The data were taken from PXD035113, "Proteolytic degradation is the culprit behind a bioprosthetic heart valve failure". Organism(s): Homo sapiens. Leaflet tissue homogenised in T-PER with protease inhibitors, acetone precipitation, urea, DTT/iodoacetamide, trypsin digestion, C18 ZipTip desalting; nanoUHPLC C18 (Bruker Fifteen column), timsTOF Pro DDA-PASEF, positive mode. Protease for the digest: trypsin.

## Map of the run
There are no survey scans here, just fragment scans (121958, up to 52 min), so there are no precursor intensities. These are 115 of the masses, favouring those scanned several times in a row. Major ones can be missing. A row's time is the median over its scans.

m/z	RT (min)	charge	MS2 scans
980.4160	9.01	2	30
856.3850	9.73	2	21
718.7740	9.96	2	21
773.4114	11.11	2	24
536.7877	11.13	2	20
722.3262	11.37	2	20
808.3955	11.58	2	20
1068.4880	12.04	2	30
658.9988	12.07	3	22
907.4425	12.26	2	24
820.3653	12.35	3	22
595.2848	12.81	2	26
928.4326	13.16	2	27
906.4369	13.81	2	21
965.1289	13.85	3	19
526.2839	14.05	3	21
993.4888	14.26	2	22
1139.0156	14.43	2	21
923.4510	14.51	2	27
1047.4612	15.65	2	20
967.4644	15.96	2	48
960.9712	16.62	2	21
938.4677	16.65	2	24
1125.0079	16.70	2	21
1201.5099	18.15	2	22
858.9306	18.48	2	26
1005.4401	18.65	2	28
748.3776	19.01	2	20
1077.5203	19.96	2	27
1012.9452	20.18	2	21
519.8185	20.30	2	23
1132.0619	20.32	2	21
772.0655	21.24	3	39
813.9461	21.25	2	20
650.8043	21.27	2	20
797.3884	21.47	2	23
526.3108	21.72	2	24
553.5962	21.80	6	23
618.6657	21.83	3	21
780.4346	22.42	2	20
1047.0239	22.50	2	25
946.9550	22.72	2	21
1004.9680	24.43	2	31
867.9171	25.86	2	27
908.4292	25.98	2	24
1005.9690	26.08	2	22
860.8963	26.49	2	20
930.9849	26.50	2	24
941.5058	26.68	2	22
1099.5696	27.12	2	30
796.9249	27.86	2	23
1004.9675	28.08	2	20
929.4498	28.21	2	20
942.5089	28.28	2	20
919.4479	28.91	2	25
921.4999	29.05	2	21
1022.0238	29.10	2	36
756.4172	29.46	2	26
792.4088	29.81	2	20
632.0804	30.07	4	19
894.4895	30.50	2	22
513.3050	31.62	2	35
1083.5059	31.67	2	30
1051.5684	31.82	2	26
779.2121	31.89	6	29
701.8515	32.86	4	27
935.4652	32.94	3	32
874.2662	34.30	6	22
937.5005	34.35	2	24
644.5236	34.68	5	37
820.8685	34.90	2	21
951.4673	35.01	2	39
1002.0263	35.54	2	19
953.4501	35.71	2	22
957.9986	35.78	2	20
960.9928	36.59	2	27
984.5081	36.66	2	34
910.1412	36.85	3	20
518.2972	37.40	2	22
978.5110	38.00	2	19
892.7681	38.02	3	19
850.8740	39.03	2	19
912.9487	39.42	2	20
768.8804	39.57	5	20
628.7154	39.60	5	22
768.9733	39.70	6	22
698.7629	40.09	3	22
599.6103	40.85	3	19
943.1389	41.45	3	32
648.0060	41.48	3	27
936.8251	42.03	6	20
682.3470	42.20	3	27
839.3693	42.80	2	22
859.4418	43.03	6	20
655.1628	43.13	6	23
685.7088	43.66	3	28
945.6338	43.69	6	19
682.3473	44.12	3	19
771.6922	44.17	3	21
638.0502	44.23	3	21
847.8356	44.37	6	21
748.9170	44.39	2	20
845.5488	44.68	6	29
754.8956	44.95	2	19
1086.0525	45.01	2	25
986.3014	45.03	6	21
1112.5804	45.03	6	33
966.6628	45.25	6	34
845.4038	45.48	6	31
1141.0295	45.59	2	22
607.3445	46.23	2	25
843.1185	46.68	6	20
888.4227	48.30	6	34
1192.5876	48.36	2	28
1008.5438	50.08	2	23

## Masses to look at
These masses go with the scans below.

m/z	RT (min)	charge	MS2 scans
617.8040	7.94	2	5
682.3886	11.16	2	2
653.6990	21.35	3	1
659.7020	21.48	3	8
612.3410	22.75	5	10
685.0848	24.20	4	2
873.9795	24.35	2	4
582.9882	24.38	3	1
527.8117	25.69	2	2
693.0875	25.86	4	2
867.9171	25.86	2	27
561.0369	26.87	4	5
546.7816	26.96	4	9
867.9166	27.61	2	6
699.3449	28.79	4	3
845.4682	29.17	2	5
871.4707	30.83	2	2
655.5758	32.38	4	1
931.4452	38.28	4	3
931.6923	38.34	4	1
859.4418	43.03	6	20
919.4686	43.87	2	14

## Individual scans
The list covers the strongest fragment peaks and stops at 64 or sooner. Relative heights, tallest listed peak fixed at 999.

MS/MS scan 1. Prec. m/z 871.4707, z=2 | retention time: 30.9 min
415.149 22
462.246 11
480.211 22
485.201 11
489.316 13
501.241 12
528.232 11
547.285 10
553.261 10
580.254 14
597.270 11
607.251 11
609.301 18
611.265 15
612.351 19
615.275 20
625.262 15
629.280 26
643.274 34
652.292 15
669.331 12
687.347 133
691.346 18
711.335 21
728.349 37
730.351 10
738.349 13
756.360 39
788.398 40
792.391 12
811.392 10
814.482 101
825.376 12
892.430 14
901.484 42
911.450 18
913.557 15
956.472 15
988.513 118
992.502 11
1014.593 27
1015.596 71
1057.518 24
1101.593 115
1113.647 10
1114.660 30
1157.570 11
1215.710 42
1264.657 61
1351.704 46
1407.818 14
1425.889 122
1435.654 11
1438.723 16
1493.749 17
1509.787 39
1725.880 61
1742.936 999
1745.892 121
Ion assignments: 489.316 [y4]; 814.482 [y7 +PVE]; 913.557 [y8 +V]; 1014.593 [y9 +T]; 415.149 [b4]; 528.232 [b5 +I]; 629.280 [b6 +T]; 728.349 [b7 +V]; 1407.818 [y13-17]; 611.265 [b6-18]; 811.392 [b8-18]
Peptide candidates:
* DSDPITVTVPVEVSRK, probability 90%

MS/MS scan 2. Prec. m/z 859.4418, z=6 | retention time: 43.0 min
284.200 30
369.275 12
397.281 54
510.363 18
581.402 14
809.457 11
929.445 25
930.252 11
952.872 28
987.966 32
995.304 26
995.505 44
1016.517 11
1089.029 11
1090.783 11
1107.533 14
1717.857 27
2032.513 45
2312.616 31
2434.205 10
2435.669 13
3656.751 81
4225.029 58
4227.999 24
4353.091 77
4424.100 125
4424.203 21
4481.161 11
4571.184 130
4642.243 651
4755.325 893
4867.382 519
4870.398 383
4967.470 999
Ion assignments: none
Peptide candidates: unknown

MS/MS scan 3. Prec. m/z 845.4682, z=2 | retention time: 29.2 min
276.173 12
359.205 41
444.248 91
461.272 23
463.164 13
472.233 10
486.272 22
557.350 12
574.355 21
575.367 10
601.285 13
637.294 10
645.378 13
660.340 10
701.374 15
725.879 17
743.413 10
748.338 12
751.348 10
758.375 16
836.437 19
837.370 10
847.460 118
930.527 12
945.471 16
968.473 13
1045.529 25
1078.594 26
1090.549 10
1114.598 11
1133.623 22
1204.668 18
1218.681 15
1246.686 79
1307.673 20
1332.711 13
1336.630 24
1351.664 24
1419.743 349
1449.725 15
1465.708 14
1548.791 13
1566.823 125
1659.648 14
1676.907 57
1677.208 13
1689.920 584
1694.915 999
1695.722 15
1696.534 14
Ion assignments: 444.248 [y4]; 1204.668 [y10]; 1307.673 [y11 +C]; 486.272 [b5]; 743.413 [b7 +KE]; 1133.623 [b10 +NYL]; 1246.686 [b11 +L]
Peptide candidates:
* VAVLCKENYLLPEAK, probability 70%
* another sequence or form, probability 30%

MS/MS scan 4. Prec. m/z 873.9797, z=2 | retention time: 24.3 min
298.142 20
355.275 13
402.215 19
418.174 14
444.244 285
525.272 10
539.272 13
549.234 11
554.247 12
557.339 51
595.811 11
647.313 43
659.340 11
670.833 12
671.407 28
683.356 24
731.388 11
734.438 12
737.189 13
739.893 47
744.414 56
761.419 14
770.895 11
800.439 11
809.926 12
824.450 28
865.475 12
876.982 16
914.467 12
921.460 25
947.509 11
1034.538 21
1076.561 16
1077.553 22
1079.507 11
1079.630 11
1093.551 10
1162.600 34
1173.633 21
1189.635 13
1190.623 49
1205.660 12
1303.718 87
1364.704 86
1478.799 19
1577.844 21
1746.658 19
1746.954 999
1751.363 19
Ion assignments: 444.244 [y4]; 557.339 [y5 +L]; 947.509 [y8 +NYL]; 1076.561 [y9 +E]; 1364.704 [y11 +C[Carbamidomethyl]K]; 824.450 [y14(2+) +AVL]; 800.439 [b7]; 914.467 [b8 +N]; 1077.553 [b9 +Y]; 539.272 [b9(2+)]; 1190.623 [b10 +L]; 595.811 [b10(2+)]; 1303.718 [b11 +L]; 865.475 [parent-17(2+)]; 1746.954 [parent]; 298.142 [int PEA]; 402.215 [int LC[Carbamidomethyl]K]; 418.174 [int C[Carbamidomethyl]KE]
Peptide candidates:
* VAVLC[Carbamidomethyl]KENYLLPEAK, probability 99%

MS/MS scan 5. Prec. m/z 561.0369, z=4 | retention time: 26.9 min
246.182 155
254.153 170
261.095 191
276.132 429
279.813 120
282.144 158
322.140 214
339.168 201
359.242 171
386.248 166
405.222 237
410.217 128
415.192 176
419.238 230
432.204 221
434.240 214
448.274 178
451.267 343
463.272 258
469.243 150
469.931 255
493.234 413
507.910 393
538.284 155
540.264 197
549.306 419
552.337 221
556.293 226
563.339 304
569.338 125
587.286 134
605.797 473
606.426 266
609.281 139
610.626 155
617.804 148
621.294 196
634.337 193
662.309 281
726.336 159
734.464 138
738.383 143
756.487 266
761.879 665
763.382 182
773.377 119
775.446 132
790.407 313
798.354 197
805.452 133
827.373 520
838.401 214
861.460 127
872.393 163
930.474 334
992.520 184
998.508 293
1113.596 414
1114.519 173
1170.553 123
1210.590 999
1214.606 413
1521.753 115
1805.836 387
Ion assignments: none
Peptide candidates: not identified

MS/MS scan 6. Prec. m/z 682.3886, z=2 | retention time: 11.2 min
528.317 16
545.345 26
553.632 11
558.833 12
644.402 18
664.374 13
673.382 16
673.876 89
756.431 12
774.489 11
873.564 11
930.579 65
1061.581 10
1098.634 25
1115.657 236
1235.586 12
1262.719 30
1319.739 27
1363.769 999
Ion assignments: 545.345 [y4]; 1115.657 [y10]; 1262.719 [y11 +F]; 1061.581 [b10]; 528.317 [y4-17]; 1098.634 [y10-17]; 673.382 [parent-18(2+)]; 673.876 [parent-17(2+)]; 1363.769 [parent]
Peptide candidates:
* TFGGGTK[Carbamidomethyl]LEIKR, probability 35%
* another sequence or form, probability 65%

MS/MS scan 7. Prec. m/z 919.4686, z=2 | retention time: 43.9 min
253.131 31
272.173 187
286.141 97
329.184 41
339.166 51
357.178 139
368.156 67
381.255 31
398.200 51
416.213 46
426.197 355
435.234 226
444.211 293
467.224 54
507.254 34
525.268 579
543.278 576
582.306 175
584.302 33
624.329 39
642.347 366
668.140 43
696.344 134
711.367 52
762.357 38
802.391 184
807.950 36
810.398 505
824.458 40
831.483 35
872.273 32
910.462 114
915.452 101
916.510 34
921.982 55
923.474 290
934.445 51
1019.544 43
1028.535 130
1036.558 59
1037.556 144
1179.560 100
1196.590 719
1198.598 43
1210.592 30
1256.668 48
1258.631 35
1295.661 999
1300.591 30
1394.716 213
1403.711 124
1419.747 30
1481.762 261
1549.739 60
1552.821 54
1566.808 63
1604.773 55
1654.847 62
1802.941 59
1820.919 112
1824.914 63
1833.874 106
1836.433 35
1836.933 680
Ion assignments: none
Peptide candidates: no confident match

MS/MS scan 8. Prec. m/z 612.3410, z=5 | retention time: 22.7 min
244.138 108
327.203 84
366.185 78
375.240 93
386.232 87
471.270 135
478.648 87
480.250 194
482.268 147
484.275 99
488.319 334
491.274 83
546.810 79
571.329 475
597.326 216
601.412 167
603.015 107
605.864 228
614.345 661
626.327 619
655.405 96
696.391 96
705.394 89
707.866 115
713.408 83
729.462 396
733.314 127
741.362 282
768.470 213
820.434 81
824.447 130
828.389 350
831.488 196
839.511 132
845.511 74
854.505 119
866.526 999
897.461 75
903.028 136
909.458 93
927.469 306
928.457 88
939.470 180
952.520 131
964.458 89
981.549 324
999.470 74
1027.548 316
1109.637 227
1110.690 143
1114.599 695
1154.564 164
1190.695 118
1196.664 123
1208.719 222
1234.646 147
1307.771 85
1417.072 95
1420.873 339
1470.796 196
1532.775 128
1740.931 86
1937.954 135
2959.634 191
Ion assignments: 375.240 [y3 +VTR]; 488.319 [y4 +I]; 601.412 [y5 +L]; 729.462 [y6 +Q]; 866.526 [y7 +H]; 981.549 [y8 +N[Deamidated]]; 491.274 [y8(2+)]; 1109.637 [y9 +K]; 1208.719 [y10 +V]; 1307.771 [y11 +V]; 1420.873 [y12 +L]; 854.505 [y15(2+) +DAT]; 903.028 [y16(2+) +P]; 571.329 [b5]; 927.469 [b9]; 482.268 [y8-18(2+)]; 546.810 [y9-17(2+)]; 1190.695 [y10-18]; 1470.796 [y27-18(2+)]; 909.458 [b9-18]; 327.203 [int PTK]; 597.326 [int PDATLV]
Peptide candidates:
* VSDIRPGSDPTKPDATLVVKN[Deamidated]HQLIVTR, probability 99%

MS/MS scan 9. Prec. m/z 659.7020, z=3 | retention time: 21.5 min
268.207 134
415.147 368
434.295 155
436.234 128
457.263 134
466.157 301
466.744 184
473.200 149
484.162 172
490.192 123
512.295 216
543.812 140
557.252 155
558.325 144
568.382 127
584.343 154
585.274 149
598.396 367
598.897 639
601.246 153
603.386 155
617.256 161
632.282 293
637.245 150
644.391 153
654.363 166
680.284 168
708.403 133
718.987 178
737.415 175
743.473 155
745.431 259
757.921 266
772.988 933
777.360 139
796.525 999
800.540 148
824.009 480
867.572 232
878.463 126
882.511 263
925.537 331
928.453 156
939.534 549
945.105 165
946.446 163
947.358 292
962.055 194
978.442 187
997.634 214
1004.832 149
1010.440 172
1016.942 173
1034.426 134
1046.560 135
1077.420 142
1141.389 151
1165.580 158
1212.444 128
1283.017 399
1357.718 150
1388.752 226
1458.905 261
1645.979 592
Ion assignments: 796.525 [y7]; 867.572 [y8 +A]; 434.295 [y8(2+)]; 598.396 [y11(2+) +SLK]; 772.988 [y14(2+) +SYV]; 1645.979 [y15 +T]; 568.382 [y5-18]; 415.147 [b4-18]
Peptide candidates:
* ESDTSYVSLKAPLTKPLK, probability 90%

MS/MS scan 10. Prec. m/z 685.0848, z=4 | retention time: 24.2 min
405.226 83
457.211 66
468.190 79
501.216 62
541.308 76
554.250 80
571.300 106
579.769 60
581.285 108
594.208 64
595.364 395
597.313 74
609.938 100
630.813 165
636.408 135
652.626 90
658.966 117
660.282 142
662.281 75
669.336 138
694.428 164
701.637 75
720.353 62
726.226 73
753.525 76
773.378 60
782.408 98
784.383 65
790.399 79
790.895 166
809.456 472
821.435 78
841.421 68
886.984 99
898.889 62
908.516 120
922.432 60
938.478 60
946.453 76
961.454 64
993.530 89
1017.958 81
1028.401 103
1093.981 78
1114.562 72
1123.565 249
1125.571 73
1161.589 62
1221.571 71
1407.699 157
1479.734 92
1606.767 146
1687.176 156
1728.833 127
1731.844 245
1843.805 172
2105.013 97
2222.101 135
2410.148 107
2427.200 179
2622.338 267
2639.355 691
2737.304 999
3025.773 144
Ion assignments: 636.408 [y5]; 1123.565 [y9]; 630.813 [y10(2+) +H]; 1407.699 [y11 +F]; 790.399 [y13(2+) +TA]; 595.364 [b5]; 694.428 [b6 +V]; 809.456 [b7 +D]; 405.226 [b7(2+)]; 908.516 [b8 +V]; 922.432 [b16(2+)]
Peptide candidates:
* LVRPEVDVM[Oxidation]CTAFHDNEETFLKK, probability 90%

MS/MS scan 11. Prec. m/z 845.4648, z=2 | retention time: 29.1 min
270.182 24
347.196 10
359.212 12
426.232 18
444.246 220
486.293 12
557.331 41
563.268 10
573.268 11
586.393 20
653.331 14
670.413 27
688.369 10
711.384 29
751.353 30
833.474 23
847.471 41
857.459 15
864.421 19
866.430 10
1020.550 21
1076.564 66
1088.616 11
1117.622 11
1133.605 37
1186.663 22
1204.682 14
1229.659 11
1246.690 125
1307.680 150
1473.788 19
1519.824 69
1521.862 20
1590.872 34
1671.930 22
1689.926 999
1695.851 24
Relative to scan 4, this peptide measures about 57.03 Da lighter. The peaks in common include scan 4's y4, y5 and y9. Moved by the same mass: scan 4's b10 to 1133.605, b11 to 1246.690, y11 to 1307.680.
Ion assignments: 347.196 [y3 +EAK]; 444.246 [y4 +P]; 557.331 [y5 +L]; 670.413 [y6 +L]; 833.474 [y7 +Y]; 1076.564 [y9 +EN]; 1307.680 [y11 +CK]; 1519.824 [y13 +VL]; 1590.872 [y14 +A]; 270.182 [b3 +VAV]; 857.459 [b8]; 1133.605 [b10 +YL]; 1246.690 [b11 +L]; 426.232 [y4-18]; 1229.659 [b11-17]; 1689.926 [parent]
Peptide candidates:
* VAVLCKENYLLPEAK, probability 99%

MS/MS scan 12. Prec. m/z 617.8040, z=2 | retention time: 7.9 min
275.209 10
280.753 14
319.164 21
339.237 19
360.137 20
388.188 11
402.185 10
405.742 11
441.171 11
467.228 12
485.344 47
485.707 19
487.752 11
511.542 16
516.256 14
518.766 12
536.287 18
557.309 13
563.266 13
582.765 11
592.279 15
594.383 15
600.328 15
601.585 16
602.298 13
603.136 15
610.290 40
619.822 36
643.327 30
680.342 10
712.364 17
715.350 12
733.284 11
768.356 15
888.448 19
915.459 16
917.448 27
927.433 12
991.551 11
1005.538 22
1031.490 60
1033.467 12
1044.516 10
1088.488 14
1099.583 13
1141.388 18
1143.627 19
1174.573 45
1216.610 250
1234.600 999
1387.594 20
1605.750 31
Ion assignments: 319.164 [y3 +N[Deamidated]GK]; 592.279 [y5 +C[Carbamidomethyl]I]; 643.327 [b5]; 402.185 [b6(2+) +C[Carbamidomethyl]]; 1031.490 [b8 +IN[Deamidated]]; 1088.488 [b9 +G]; 1234.600 [parent]
Peptide candidates:
* YRHSVC[Carbamidomethyl]IN[Deamidated]GK, probability 60%
* another sequence or form, probability 40%

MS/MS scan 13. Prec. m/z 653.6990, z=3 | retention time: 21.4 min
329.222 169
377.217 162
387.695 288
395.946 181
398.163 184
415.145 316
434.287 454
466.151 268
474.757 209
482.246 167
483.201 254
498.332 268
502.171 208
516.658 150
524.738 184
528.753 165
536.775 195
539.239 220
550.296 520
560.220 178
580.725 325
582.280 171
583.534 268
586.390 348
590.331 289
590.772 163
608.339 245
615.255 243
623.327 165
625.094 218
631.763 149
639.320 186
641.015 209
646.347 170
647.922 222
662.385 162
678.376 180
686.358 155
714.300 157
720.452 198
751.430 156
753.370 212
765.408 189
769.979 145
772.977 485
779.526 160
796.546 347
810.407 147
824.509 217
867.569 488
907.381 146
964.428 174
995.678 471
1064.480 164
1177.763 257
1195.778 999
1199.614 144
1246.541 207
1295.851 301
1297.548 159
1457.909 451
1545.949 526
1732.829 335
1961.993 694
Ion assignments: 586.390 [y5]; 867.569 [y8 +APL]; 434.287 [y8(2+)]; 995.678 [y9 +K]; 498.332 [y9(2+)]; 1195.778 [y11 +SL]; 647.922 [y12(2+) +V]; 1457.909 [y13 +Y]; 772.977 [y14(2+) +S]; 415.145 [b4]; 502.171 [b5 +S]; 964.428 [b9]; 582.280 [b11(2+) +KA]; 1177.763 [y11-18]; 720.452 [y13-18(2+)]
Peptide candidates:
* [Glu->pyro-Glu]-ESDTSYVSLKAPLTKPLK, probability 25%
* another sequence or form, probability 75%

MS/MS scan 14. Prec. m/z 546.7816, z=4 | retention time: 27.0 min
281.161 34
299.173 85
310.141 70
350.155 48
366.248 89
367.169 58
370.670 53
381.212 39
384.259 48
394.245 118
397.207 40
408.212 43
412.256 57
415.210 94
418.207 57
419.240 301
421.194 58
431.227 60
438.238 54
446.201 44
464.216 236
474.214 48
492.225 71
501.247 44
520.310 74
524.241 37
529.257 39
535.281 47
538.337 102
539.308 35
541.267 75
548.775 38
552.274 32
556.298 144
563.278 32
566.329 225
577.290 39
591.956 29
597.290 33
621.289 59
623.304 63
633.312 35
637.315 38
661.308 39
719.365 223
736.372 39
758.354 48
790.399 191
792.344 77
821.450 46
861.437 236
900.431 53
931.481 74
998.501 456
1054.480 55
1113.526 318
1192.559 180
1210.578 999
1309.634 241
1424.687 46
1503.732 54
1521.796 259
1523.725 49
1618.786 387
Ion assignments: 419.240 [y3 +PFR]; 556.298 [y4 +H]; 719.365 [y5 +Y]; 790.399 [y6 +A]; 861.437 [y7 +A]; 431.227 [y7(2+)]; 998.501 [y8 +H]; 1113.526 [y9 +D]; 1210.578 [y10 +P]; 1309.634 [y11 +V]; 1424.687 [y12 +D]; 1618.786 [y14 +PP]; 299.173 [b3 +QLG]; 412.256 [b4 +L]; 566.329 [b6 +PG]; 1192.559 [y10-18]; 1503.732 [y13-18]; 281.161 [b3-18]; 394.245 [b4-18]; 384.259 [a4]; 538.337 [a6]; 310.141 [int PPD]; 464.216 [int PGPPD]; 492.225 [int PDHAA]; 621.289 [int PPDVPD]
Peptide candidates:
* QLGLPGPPDVPDHAAYHPFR, probability 99%

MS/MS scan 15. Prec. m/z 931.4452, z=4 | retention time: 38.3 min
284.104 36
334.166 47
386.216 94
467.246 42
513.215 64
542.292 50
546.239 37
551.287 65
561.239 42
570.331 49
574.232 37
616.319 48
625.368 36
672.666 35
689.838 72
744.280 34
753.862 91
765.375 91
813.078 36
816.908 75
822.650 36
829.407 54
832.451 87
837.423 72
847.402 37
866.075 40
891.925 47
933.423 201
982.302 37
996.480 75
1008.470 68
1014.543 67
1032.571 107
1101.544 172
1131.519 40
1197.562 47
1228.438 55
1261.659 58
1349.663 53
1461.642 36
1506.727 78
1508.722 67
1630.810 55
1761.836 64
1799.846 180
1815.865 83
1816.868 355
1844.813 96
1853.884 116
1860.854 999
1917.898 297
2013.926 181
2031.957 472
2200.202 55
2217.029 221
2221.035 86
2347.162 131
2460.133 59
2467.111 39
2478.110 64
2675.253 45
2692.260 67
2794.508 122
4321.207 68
Ion assignments: 386.216 [y3 +PNR]; 570.331 [y5 +AL]; 765.375 [y13(2+)]; 1630.810 [y14 +T]; 1815.865 [y16 +GQ]; 2217.029 [y19 +WNT]; 832.451 [b7]; 467.246 [b8(2+) +T]; 1032.571 [b9 +V]; 1506.727 [b13]; 753.862 [b13(2+)]; 1349.663 [y12-17]; 2013.926 [y18-17]; 1014.543 [b9-18]; 551.287 [b10-18(2+)]
Peptide candidates:
* YFAHSILTVSEEEWNTGQTYTC[Carbamidomethyl]VVAHEALPNR, probability 90%

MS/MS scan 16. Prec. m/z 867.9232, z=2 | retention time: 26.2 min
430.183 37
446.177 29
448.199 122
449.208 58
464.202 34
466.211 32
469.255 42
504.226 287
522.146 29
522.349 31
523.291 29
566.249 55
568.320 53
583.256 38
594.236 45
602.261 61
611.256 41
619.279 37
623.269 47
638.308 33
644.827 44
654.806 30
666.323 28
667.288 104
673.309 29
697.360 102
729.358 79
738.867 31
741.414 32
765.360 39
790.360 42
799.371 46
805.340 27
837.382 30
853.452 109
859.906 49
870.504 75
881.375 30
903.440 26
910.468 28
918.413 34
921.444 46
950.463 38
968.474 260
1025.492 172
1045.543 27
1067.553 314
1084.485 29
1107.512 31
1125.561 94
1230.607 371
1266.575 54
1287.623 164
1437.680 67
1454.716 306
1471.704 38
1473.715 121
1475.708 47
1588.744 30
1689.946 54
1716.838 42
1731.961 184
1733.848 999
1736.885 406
Ion assignments: none
Peptide candidates: no confident match

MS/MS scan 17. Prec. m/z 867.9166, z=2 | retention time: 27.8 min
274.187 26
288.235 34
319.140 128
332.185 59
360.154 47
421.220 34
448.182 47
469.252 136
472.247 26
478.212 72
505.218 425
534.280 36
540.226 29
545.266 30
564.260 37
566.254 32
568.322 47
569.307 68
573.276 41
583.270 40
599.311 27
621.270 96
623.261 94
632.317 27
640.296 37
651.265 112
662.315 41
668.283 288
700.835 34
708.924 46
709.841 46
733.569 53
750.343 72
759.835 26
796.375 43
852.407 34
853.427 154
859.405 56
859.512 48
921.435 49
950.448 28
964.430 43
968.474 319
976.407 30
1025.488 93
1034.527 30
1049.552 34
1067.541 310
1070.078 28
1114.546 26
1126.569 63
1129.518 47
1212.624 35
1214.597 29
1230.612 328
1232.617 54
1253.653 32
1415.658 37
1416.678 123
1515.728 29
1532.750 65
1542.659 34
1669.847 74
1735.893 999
Ion assignments: 469.252 [y4]; 568.322 [y5 +V]; 968.474 [y9]; 1067.541 [y10 +V]; 534.280 [y10(2+)]; 1230.612 [y11 +Y]; 1416.678 [y12 +W]; 319.140 [b2 +[Carbamidomethyl]-FN]; 505.218 [b3 +W]; 668.283 [b4 +Y]; 1049.552 [y10-18]; 1212.624 [y11-18]; 651.265 [b4-17]; 750.343 [b12-18(2+)]; 859.405 [parent-17(2+)]
Peptide candidates:
* [Carbamidomethyl]-FNWYVDGVEVHNAK, probability 40%
* another sequence or form, probability 60%

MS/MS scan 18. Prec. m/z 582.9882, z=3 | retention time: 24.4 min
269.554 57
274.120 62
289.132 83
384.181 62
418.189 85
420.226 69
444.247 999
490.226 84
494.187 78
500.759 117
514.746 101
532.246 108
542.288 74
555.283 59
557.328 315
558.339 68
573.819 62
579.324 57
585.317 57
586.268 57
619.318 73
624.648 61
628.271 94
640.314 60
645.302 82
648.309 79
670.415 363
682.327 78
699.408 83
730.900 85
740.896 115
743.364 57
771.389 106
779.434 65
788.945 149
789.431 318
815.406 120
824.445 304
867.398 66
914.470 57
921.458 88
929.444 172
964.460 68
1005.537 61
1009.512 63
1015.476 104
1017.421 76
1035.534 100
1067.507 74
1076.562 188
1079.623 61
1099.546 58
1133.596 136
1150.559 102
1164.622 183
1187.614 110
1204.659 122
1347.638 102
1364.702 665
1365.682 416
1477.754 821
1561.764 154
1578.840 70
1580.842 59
Same neutral mass as scan 4, at another charge and at about the same time. Shared peaks include that scan's b8, y4, y5, y9, y11 and y14(2+).
Ion assignments: 444.247 [y4]; 557.328 [y5 +L]; 670.415 [y6 +L]; 1076.562 [y9 +ENY]; 1204.659 [y10 +K]; 1364.702 [y11 +C[Carbamidomethyl]]; 1477.754 [y12 +L]; 824.445 [y14(2+) +AV]; 914.470 [b8]; 274.120 [int LC[Carbamidomethyl]]; 289.132 [int C[Carbamidomethyl]K]
Peptide candidates:
* VAVLC[Carbamidomethyl]KENYLLPEAK, probability 99%

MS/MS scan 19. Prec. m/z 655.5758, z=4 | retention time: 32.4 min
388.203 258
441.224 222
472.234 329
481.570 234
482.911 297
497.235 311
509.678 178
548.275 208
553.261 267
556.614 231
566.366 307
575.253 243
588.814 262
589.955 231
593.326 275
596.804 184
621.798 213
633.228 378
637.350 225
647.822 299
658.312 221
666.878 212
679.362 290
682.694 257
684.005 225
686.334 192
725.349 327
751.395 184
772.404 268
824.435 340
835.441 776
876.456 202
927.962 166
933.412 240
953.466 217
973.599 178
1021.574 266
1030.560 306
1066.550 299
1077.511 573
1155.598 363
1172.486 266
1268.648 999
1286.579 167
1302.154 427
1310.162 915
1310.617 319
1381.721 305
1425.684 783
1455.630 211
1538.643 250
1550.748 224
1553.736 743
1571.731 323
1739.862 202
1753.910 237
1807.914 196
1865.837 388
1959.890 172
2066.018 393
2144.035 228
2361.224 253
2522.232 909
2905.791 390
Ion assignments: 824.435 [y7]; 953.466 [y8 +E]; 1066.550 [y9 +L]; 2522.232 [y21]; 575.253 [b5]; 933.412 [b8 +TQE]; 1425.684 [b12]; 1553.736 [b13 +Q]; 388.203 [y3-18]; 588.814 [y10-18(2+)]; 835.441 [y14-17(2+)]
Peptide candidates:
* PYAQDTQEKLNHQLEGLTFQMK, probability 45%
* another sequence or form, probability 55%

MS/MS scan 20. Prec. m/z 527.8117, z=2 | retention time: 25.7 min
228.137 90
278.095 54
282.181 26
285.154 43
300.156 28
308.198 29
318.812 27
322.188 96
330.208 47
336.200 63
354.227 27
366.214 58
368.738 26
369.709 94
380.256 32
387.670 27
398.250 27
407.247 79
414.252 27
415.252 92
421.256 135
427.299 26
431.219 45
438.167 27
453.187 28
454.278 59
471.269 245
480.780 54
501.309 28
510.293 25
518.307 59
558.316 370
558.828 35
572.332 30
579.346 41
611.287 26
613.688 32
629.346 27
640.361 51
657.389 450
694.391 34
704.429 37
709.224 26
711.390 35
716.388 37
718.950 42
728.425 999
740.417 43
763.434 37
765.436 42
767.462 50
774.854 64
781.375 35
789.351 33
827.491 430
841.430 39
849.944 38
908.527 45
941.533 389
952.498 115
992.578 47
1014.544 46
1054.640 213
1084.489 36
Ion assignments: 322.188 [y2 +FR]; 421.256 [y3 +V]; 558.316 [y4 +H]; 657.389 [y5 +V]; 728.425 [y6 +A]; 827.491 [y7 +V]; 414.252 [y7(2+)]; 941.533 [y8 +N]; 471.269 [y8(2+)]; 228.137 [b2 +IN]; 640.361 [y5-17]; 711.390 [y6-17]; 285.154 [int NVA]
Peptide candidates:
* INVAVHVFR, probability 99%

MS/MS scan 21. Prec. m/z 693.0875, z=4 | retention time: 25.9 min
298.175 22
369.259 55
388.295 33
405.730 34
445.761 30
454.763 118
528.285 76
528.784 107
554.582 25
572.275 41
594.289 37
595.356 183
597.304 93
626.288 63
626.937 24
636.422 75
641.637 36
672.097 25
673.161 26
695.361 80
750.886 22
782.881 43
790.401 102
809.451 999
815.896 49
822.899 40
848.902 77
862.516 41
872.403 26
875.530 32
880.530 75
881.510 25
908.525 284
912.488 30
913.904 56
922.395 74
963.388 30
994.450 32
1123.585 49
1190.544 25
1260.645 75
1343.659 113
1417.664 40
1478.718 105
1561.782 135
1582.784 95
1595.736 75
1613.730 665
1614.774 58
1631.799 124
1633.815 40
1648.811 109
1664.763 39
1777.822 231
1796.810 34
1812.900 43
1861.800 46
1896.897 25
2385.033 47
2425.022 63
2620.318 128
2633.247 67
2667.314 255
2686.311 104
Ion assignments: 388.295 [y3 +LKK]; 1123.585 [y9]; 1260.645 [y10 +H]; 1478.718 [y12 +AF]; 790.401 [y13(2+) +T]; 1861.800 [y15 +MC[Trioxidation]]; 369.259 [b3 +LVR]; 595.356 [b5 +PE]; 809.451 [b7 +VD]; 908.525 [b8 +V]; 454.763 [b8(2+)]; 1190.544 [b10 +MC[Trioxidation]]; 1561.782 [y13-18]; 922.395 [y15-18(2+)]; 445.761 [b8-18(2+)]; 872.403 [b15-18(2+)]; 880.530 [a8]
Peptide candidates:
* LVRPEVDVMC[Trioxidation]TAFHDNEETFLKK, probability 40%
* another sequence or form, probability 60%

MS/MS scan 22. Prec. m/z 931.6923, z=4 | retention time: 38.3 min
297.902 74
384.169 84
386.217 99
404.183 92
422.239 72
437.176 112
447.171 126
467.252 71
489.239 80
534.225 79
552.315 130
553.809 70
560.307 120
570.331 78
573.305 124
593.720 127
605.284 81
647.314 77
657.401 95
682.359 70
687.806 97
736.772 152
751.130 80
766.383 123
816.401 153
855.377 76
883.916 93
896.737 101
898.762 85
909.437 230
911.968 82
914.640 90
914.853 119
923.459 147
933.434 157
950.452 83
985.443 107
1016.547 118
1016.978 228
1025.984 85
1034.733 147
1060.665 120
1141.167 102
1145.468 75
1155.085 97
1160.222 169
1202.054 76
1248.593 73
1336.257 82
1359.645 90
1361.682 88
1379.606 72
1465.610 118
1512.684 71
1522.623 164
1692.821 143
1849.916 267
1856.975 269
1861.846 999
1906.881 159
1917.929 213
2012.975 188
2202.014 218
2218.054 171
Ion assignments: none
Peptide candidates: no confident match

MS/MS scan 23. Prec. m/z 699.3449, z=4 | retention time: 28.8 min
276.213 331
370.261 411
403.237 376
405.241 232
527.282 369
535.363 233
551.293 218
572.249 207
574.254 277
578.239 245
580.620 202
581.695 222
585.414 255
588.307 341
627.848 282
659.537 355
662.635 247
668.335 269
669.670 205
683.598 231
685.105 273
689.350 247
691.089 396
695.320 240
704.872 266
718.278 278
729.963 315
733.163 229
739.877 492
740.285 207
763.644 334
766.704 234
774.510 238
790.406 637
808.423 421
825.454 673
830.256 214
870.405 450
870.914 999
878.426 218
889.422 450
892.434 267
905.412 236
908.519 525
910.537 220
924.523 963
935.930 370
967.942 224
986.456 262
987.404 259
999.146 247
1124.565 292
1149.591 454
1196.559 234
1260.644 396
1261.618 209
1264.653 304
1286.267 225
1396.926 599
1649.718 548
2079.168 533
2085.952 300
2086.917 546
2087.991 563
Ion assignments: 535.363 [y4]; 1260.644 [y10]; 739.877 [y12(2+) +AF]; 790.406 [y13(2+) +T]; 870.405 [y14(2+) +C[Carbamidomethyl]]; 580.620 [y14(3+)]; 935.930 [y15(2+) +M]; 825.454 [b7]; 924.523 [b8 +V]; 808.423 [b7-17]
Peptide candidates:
* LVRP[Oxidation]EVDVMC[Carbamidomethyl]TAFHDNEETFLKK, probability 35%
* another sequence or form, probability 65%

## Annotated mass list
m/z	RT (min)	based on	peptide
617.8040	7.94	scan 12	YRHSVC[Carbamidomethyl]IN[Deamidated]GK (uncertain)
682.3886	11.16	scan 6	TFGGGTK[Carbamidomethyl]LEIKR (only a guess)
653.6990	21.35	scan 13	[Glu->pyro-Glu]-ESDTSYVSLKAPLTKPLK (only a guess)
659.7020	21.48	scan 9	ESDTSYVSLKAPLTKPLK
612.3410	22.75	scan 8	VSDIRPGSDPTKPDATLVVKN[Deamidated]HQLIVTR
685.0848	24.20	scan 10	LVRPEVDVM[Oxidation]CTAFHDNEETFLKK
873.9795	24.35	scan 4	VAVLC[Carbamidomethyl]KENYLLPEAK
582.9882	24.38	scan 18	VAVLC[Carbamidomethyl]KENYLLPEAK
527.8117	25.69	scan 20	INVAVHVFR
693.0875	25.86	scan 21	LVRPEVDVMC[Trioxidation]TAFHDNEETFLKK (only a guess)
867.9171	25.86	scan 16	no label
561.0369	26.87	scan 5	no label
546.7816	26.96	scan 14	QLGLPGPPDVPDHAAYHPFR
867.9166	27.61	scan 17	[Carbamidomethyl]-FNWYVDGVEVHNAK (only a guess)
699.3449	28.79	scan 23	LVRP[Oxidation]EVDVMC[Carbamidomethyl]TAFHDNEETFLKK (only a guess)
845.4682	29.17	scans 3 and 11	VAVLCKENYLLPEAK
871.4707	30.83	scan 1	DSDPITVTVPVEVSRK
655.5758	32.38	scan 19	PYAQDTQEKLNHQLEGLTFQMK (only a guess)
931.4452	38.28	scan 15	YFAHSILTVSEEEWNTGQTYTC[Carbamidomethyl]VVAHEALPNR
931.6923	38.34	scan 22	no label
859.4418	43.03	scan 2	no label
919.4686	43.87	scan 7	no label